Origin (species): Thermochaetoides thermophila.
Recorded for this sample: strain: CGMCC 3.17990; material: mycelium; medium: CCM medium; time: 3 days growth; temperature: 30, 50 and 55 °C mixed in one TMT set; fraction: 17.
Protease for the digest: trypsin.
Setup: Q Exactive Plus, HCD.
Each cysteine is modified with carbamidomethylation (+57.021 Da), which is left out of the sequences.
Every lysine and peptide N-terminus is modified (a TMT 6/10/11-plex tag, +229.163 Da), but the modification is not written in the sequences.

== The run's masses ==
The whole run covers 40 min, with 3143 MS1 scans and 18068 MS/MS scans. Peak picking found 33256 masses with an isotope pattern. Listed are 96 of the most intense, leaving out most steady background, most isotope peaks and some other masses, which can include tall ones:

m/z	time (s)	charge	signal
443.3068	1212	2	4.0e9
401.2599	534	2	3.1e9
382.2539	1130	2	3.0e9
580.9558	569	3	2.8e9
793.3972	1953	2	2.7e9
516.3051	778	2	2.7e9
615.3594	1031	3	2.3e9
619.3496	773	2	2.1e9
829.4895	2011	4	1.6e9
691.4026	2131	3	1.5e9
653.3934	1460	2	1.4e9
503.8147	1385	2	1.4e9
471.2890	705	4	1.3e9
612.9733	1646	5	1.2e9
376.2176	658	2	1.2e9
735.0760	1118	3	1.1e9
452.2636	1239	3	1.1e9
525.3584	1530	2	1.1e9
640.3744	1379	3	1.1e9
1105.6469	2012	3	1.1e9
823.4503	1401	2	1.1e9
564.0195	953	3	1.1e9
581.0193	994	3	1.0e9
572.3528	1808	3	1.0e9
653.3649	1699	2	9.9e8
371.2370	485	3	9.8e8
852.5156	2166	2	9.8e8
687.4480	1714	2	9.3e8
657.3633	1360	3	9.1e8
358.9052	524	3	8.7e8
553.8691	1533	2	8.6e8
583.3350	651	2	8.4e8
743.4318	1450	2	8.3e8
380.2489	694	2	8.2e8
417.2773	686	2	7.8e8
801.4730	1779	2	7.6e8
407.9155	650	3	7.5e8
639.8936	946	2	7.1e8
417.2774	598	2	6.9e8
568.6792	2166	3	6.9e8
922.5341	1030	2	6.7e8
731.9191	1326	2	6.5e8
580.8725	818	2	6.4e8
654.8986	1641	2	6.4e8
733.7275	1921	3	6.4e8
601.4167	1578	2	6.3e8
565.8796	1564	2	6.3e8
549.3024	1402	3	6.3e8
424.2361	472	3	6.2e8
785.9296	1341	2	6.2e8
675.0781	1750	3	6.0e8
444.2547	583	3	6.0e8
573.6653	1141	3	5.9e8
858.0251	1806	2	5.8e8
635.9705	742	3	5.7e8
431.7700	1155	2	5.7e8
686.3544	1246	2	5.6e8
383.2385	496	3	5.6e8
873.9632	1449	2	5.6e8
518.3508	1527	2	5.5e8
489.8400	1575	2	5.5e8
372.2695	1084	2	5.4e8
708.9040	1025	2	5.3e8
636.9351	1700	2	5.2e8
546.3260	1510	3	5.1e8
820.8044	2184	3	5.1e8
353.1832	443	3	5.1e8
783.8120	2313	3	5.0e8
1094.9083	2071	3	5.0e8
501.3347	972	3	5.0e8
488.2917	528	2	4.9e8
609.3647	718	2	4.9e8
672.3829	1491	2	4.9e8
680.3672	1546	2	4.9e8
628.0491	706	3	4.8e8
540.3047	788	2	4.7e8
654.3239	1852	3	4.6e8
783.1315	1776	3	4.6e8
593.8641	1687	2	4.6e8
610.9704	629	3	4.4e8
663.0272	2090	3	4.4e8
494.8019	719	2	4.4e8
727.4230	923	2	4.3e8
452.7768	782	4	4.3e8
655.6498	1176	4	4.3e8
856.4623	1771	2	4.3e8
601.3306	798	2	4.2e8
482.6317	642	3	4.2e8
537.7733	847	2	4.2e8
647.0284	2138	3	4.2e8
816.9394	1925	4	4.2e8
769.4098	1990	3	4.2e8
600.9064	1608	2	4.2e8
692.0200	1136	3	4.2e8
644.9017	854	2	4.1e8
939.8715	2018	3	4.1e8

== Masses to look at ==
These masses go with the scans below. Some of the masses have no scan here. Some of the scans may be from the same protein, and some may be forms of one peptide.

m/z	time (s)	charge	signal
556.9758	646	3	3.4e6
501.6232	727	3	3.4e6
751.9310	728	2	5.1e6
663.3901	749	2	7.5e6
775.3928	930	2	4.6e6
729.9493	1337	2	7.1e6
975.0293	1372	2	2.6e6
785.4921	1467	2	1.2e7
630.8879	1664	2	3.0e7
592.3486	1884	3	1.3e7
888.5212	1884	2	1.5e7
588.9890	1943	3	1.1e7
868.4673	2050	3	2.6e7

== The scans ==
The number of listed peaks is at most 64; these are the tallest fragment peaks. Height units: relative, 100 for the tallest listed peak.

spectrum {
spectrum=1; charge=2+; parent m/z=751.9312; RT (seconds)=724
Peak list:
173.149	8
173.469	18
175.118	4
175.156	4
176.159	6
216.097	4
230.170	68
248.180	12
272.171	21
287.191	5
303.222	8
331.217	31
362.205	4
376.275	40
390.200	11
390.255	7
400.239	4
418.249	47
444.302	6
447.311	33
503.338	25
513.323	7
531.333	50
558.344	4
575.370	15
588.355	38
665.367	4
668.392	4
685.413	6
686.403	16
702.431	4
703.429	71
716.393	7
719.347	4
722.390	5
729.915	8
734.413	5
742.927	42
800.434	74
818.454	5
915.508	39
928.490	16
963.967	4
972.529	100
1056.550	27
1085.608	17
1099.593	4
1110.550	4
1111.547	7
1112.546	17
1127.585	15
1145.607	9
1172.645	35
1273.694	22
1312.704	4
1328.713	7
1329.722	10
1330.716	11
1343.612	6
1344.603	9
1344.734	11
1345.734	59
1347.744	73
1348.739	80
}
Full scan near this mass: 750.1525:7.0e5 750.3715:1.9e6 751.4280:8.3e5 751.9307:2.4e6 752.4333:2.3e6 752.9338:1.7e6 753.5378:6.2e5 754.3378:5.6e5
Shortlist:
1. TSIGPDQQAK, 99%
Protein: Meiotically up-regulated protein Msb1/Mug8 domain-containing protein (CTHT_0057410, G0SCJ0, Chaetomium thermophilum)
Peak identities:
376.28  y1
447.31  y2
575.37  y3
703.43  y4
818.45  y5
915.51  y6
972.53  y7
1085.61  y8
1172.65  y9
331.22  b1
418.25  b2
531.33  b3
588.36  b4
685.41  b5
800.43  b6
928.49  b7
1056.55  b8
1127.59  b9
558.34  y3-NH3
686.40  y4-NH3
400.24  b2-H2O
513.32  b3-H2O
303.22  a1
390.26  a2
503.34  a3
1099.59  a9
742.93  precursor-H2O^2
230.17  tag ion

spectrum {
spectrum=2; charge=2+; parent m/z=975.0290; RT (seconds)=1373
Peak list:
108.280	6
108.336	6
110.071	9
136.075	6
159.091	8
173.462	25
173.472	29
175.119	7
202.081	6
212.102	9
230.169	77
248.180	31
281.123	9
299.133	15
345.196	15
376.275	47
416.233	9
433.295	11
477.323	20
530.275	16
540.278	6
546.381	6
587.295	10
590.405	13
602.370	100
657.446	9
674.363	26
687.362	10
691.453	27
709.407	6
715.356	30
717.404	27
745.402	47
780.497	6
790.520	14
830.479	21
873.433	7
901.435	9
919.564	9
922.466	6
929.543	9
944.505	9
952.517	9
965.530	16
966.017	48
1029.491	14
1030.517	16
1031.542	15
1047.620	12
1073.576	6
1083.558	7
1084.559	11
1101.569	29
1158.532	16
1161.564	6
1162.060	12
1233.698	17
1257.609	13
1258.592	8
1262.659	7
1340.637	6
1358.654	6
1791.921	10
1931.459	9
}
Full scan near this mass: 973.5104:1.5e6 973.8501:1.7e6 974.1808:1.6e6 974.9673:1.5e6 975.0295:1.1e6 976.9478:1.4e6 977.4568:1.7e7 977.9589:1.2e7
Shortlist:
1. DANGQWQEVTLTK isolated at M+1, 99%
Protein: 3-ketoacyl-CoA thiolase-like protein (CTHT_0064710, G0SG18, Chaetomium thermophilum)
Peak identities:
376.28  y1
477.32  y2
590.41  y3
691.45  y4
790.52  y5
919.56  y6
1047.62  y7
1233.70  y8
345.20  b1
416.23  b2
530.28  b3
587.30  b4
715.36  b5
901.44  b6
1029.49  b7
1158.53  b8
1257.61  b9
1358.65  b10
1340.64  b10-H2O
687.36  a5
873.43  a6
965.53  precursor-H2O^2
966.02  precursor-NH3^2
159.09  immonium W
230.17  tag ion

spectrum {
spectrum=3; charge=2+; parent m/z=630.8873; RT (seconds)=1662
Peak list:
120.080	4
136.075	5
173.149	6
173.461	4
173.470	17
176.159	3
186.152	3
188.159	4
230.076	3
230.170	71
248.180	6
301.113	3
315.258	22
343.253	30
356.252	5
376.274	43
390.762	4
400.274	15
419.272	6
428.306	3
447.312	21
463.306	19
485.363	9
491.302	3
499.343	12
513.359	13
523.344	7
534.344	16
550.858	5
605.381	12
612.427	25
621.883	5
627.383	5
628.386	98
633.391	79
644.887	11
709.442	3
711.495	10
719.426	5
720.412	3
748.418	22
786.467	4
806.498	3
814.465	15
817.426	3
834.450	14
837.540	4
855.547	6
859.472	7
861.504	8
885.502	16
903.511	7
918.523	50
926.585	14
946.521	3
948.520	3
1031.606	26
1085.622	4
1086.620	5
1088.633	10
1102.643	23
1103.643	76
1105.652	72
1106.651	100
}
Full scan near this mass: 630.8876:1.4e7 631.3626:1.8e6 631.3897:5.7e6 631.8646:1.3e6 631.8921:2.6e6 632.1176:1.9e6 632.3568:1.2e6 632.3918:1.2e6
Shortlist:
1. LGLDWAK, 99%
Protein: 3-ketoacyl-CoA thiolase-like protein (CTHT_0064710, G0SG18, Chaetomium thermophilum)
Peak identities:
376.27  y1
447.31  y2
633.39  y3
748.42  y4
861.50  y5
918.52  y6
343.25  b1
400.27  b2
513.36  b3
628.39  b4
814.47  b5
885.50  b6
315.26  a1
485.36  a3
786.47  a5
621.88  precursor-H2O^2
230.17  tag ion

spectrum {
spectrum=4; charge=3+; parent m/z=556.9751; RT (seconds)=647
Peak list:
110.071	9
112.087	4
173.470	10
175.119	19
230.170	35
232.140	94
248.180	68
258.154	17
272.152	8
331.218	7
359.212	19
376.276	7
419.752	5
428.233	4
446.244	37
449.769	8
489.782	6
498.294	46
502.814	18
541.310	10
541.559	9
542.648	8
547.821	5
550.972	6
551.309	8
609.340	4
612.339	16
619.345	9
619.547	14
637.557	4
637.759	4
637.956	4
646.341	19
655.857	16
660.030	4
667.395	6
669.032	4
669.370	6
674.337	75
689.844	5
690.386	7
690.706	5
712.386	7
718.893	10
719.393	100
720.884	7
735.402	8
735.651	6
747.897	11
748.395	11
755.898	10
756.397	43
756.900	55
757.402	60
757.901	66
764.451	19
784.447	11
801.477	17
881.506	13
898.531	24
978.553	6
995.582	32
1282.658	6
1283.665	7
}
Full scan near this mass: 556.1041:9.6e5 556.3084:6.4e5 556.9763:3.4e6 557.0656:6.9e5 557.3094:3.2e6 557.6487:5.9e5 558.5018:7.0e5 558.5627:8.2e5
Shortlist:
1. ESPMPPPKDGR, 99%
Protein: Meiotically up-regulated protein Msb1/Mug8 domain-containing protein (CTHT_0057410, G0SCJ0, Chaetomium thermophilum)
Peak identities:
175.12  y1
232.14  y2
801.48  y5
898.53  y6
449.77  y6^2
995.58  y7
498.29  y7^2
612.34  y9^2
655.86  y10^2
359.21  b1
446.24  b2
674.34  b4
719.39  b9^2
747.90  b10^2
784.45  y5-NH3
881.51  y6-NH3
978.55  y7-NH3
489.78  y7-NH3^2
428.23  b2-H2O
331.22  a1
646.34  a4
550.97  precursor-H2O^3
667.40  internal PPKD
764.45  internal PPPKD
112.09  immonium R-NH3
230.17  tag ion
551.31  precursor-H2O^3 13C
748.40  b10^2 13C

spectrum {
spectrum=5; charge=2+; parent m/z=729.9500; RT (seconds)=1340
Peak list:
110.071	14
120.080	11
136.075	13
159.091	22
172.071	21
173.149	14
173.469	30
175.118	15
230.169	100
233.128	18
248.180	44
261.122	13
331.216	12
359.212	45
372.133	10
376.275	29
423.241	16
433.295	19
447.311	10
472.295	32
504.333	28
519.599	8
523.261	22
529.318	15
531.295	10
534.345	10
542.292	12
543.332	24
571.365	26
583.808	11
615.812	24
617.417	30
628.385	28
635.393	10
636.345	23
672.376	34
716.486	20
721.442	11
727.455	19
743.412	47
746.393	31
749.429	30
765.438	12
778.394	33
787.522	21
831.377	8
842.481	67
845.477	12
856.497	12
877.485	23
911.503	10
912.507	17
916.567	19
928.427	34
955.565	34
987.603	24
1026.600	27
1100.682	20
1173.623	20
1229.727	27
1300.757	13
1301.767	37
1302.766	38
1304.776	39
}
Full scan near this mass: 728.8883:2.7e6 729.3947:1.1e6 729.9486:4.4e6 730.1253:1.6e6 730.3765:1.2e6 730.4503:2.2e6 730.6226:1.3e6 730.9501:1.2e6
Shortlist:
1. EVLGVEVQK, 70%
2. ELVGVEVQK, 15%
Protein: RNA exonuclease 4 (CTHT_0039240, G0S3X7, Chaetomium thermophilum), if the peptide is right
Peak identities (top candidate):
376.28  y1
504.33  y2
1100.68  y8
359.21  b1
571.37  b3
628.39  b4
727.46  b5
856.50  b6
955.57  b7
331.22  a1
721.44  precursor-NH3^2
230.17  tag ion

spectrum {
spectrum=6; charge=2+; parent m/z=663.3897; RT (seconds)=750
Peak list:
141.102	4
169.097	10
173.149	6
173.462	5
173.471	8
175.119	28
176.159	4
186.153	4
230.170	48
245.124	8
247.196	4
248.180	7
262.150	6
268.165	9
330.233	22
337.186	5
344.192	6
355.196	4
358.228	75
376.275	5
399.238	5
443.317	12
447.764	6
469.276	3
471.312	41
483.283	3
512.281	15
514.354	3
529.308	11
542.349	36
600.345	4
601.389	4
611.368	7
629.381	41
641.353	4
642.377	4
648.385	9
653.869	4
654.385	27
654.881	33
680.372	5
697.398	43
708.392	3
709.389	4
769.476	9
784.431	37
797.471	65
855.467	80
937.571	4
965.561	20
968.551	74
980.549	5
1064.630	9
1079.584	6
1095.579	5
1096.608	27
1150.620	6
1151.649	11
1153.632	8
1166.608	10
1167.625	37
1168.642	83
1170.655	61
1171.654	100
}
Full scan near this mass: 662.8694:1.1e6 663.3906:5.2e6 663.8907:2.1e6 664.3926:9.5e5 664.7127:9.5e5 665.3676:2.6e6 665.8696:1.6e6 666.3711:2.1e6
Shortlist:
1. QIASPAPAVSR, 99%
Protein: Meiotically up-regulated protein Msb1/Mug8 domain-containing protein (CTHT_0057410, G0SCJ0, Chaetomium thermophilum)
Peak identities:
175.12  y1
262.15  y2
529.31  y5
600.35  y6
697.40  y7
784.43  y8
855.47  y9
968.55  y10
358.23  b1
471.31  b2
542.35  b3
629.38  b4
797.47  b6
965.56  b8
1064.63  b9
1151.65  b10
245.12  y2-NH3
344.19  y3-NH3
512.28  y5-NH3
680.37  y7-NH3
611.37  b4-H2O
330.23  a1
443.32  a2
514.35  a3
601.39  a4
769.48  a6
937.57  a8
654.39  precursor-H2O^2
654.88  precursor-NH3^2
141.10  internal PA-CO
169.10  internal PA
268.17  internal PAV
337.19  internal PAPA
355.20  internal PAVS
230.17  tag ion

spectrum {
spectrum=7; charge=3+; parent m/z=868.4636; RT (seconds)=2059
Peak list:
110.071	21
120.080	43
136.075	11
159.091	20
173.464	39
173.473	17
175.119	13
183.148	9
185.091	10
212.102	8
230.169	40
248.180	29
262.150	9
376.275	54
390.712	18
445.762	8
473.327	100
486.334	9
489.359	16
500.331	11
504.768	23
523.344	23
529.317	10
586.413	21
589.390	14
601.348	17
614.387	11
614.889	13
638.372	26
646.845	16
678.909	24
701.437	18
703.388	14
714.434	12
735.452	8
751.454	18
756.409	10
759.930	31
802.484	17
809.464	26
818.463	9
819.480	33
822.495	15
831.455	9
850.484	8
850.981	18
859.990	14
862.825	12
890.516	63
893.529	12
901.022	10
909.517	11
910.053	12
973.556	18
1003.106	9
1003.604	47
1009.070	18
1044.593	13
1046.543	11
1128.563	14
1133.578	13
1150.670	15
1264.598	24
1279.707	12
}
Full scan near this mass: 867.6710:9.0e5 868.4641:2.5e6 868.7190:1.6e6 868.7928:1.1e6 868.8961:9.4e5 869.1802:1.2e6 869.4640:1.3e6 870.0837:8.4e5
Shortlist:
1. FIVTEALFETTGDM(ox)TDLPK isolated at M+1, 99%
Protein: serine C-palmitoyltransferase (CTHT_0017610, G0S2L1, Chaetomium thermophilum)
Peak identities:
376.28  y1
473.33  y2
586.41  y3
701.44  y4
802.48  y5
589.39  b3
819.48  b5
890.52  b6
1003.60  b7
1150.67  b8
1279.71  b9
1046.54  y7-H2O
120.08  immonium F
230.17  tag ion

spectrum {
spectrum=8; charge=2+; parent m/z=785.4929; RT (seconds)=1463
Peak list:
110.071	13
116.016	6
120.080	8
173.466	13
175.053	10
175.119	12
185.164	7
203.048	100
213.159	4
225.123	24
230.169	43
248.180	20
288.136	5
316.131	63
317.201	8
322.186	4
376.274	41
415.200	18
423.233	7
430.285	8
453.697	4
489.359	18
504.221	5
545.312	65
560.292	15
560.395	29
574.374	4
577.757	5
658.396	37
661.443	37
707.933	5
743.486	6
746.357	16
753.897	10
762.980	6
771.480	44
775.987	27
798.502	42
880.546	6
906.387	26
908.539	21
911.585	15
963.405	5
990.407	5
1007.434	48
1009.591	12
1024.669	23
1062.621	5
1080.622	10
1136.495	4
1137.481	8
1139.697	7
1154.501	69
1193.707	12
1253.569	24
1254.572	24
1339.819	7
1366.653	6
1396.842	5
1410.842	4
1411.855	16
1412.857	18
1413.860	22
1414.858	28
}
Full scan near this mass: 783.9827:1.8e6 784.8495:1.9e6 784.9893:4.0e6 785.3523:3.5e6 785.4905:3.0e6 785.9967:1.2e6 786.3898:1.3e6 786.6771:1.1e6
Shortlist: not identified
Seems to contain ions of: SLDLLHTAIK (2+, m/z 784.99): y1 376.27, b2 430.29, y2 489.36, b3 545.31, y3 560.40, b4 658.40, y4 661.44, b5 771.48, y5 798.50, b6 908.54, y6 911.59, b7 1009.59, y7 1024.67, b8 1080.62, y8 1139.70, b9 1193.71

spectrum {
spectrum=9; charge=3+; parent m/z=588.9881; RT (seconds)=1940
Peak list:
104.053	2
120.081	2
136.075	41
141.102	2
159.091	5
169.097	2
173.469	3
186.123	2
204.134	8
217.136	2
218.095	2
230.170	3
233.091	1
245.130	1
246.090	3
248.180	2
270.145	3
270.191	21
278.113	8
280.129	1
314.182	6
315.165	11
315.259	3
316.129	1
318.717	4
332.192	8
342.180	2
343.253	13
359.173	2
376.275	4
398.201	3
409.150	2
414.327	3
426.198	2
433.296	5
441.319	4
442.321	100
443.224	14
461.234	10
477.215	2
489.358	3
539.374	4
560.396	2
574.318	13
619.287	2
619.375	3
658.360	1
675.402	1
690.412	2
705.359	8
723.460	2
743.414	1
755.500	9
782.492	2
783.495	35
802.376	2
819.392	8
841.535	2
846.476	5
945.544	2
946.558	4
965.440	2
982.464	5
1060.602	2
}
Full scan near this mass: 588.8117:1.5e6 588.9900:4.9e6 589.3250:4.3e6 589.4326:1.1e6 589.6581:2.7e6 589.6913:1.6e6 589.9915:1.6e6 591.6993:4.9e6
Shortlist: no reliable match

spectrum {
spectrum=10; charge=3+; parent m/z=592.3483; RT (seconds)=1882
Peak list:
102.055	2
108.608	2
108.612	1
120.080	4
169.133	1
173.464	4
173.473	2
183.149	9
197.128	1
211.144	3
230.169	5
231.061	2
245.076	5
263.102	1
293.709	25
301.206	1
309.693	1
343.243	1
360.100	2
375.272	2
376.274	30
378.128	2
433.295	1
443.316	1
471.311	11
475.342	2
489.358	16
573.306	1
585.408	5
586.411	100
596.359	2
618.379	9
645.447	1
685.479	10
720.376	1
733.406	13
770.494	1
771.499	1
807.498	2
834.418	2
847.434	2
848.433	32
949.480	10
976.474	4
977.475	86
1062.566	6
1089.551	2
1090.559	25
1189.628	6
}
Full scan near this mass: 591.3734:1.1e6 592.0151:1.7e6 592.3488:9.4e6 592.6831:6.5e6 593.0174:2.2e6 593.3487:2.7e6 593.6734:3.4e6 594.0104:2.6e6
Shortlist:
1. AGLFDDEIVPIK, 99%
Protein: 3-ketoacyl-CoA thiolase-like protein (CTHT_0064710, G0SG18, Chaetomium thermophilum)
Peak identities:
376.27  y1
489.36  y2
586.41  y3
293.71  y3^2
685.48  y4
343.24  y4^2
301.21  b1
471.31  b3
618.38  b4
733.41  b5
848.43  b6
977.48  b7
1090.56  b8
1189.63  b9
443.32  a3
949.48  a7
1062.57  a8
169.13  internal VP-CO
183.15  internal PI-CO
197.13  internal VP
211.14  internal PI
231.06  internal DD
245.08  internal DE
263.10  internal FD
360.10  internal DDE
378.13  internal FDD
102.06  immonium E
120.08  immonium F
230.17  tag ion

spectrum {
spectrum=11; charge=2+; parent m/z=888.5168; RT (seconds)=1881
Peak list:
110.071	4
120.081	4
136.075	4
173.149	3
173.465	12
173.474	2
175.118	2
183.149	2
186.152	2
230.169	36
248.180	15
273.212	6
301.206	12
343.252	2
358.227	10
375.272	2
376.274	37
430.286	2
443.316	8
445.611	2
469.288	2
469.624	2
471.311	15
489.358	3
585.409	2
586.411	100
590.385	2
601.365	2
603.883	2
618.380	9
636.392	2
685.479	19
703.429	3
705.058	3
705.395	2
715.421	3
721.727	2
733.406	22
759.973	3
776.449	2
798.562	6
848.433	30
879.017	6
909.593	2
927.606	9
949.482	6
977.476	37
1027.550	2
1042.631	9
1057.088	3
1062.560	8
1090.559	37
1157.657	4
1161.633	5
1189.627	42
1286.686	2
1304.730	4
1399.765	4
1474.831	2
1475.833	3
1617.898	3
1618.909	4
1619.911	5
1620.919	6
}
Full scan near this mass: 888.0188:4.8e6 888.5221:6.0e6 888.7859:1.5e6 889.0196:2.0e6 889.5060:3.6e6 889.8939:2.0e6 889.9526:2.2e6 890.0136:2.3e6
Shortlist:
1. AGLFDDEIVPIK isolated at M+1, 99%
Protein: 3-ketoacyl-CoA thiolase-like protein (CTHT_0064710, G0SG18, Chaetomium thermophilum)
Peak identities:
376.27  y1
489.36  y2
586.41  y3
685.48  y4
798.56  y5
927.61  y6
1042.63  y7
1157.66  y8
1304.73  y9
1474.83  y11
301.21  b1
358.23  b2
471.31  b3
618.38  b4
733.41  b5
848.43  b6
977.48  b7
1090.56  b8
1189.63  b9
1286.69  b10
1399.77  b11
909.59  y6-H2O
273.21  a1
443.32  a3
590.39  a4
949.48  a7
1062.56  a8
1161.63  a9
879.02  precursor-H2O^2
120.08  immonium F
230.17  tag ion
1475.83  y11 13C

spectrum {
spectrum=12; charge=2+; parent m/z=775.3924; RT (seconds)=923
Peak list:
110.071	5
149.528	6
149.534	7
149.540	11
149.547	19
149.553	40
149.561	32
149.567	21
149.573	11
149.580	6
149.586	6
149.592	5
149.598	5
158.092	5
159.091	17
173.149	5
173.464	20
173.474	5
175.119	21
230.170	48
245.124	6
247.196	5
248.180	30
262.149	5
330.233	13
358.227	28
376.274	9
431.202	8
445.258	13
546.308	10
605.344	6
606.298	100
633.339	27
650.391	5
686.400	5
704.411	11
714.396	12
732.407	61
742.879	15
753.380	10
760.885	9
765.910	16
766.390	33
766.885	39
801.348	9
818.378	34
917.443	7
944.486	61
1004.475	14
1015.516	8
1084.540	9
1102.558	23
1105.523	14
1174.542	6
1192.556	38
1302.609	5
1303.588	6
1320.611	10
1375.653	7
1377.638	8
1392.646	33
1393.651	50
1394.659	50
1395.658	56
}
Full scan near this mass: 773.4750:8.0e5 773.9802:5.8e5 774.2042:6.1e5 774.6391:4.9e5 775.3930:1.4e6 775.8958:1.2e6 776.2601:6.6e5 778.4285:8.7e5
Shortlist:
1. QSTSVPDASWSR, 99%
Protein: Meiotically up-regulated protein Msb1/Mug8 domain-containing protein (CTHT_0057410, G0SCJ0, Chaetomium thermophilum)
Peak identities:
175.12  y1
262.15  y2
606.30  y5
818.38  y7
917.44  y8
1004.48  y9
1105.52  y10
1192.56  y11
358.23  b1
445.26  b2
546.31  b3
633.34  b4
732.41  b5
944.49  b7
1015.52  b8
1102.56  b9
1375.65  b11
158.09  y1-NH3
245.12  y2-NH3
431.20  y3-NH3
801.35  y7-NH3
1174.54  y11-H2O
714.40  b5-H2O
1084.54  b9-H2O
330.23  a1
605.34  a4
704.41  a5
766.39  precursor-H2O^2
766.89  precursor-NH3^2
159.09  immonium W
230.17  tag ion

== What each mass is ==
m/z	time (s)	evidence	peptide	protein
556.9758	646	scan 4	ESPMPPPKDGR	Meiotically up-regulated protein Msb1/Mug8 domain-containing protein (G0SCJ0)
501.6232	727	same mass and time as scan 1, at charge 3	TSIGPDQQAK	Meiotically up-regulated protein Msb1/Mug8 domain-containing protein (G0SCJ0)
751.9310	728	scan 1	TSIGPDQQAK	Meiotically up-regulated protein Msb1/Mug8 domain-containing protein (G0SCJ0)
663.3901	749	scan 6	QIASPAPAVSR	Meiotically up-regulated protein Msb1/Mug8 domain-containing protein (G0SCJ0)
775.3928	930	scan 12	QSTSVPDASWSR	Meiotically up-regulated protein Msb1/Mug8 domain-containing protein (G0SCJ0)
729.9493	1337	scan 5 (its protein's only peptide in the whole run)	EVLGVEVQK (uncertain)	RNA exonuclease 4 (G0S3X7), if the peptide is right (rests on one peptide)
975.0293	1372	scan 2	DANGQWQEVTLTK isolated at M+1	3-ketoacyl-CoA thiolase-like protein (G0SG18)
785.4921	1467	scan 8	unassigned	-
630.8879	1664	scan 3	LGLDWAK	3-ketoacyl-CoA thiolase-like protein (G0SG18)
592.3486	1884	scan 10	AGLFDDEIVPIK	3-ketoacyl-CoA thiolase-like protein (G0SG18)
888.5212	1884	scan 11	AGLFDDEIVPIK isolated at M+1	3-ketoacyl-CoA thiolase-like protein (G0SG18)
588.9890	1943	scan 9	unassigned	-
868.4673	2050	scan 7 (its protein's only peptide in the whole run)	FIVTEALFETTGDM(ox)TDLPK isolated at M+1	serine C-palmitoyltransferase (G0S2L1) (rests on one peptide)

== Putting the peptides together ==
- Scans 1, 4, 6 and 12: 4 peptides of Meiotically up-regulated protein Msb1/Mug8 domain-containing protein (CTHT_0057410, G0SCJ0, Chaetomium thermophilum). These scans cover residues 345-356, 576-585, 728-738 and 961-971 of its 1063 residues.
- Scans 2, 3, 10 and 11: 3 peptides of 3-ketoacyl-CoA thiolase-like protein (CTHT_0064710, G0SG18, Chaetomium thermophilum). These scans cover residues 208-219, 224-236 and 352-358 of its 415 residues.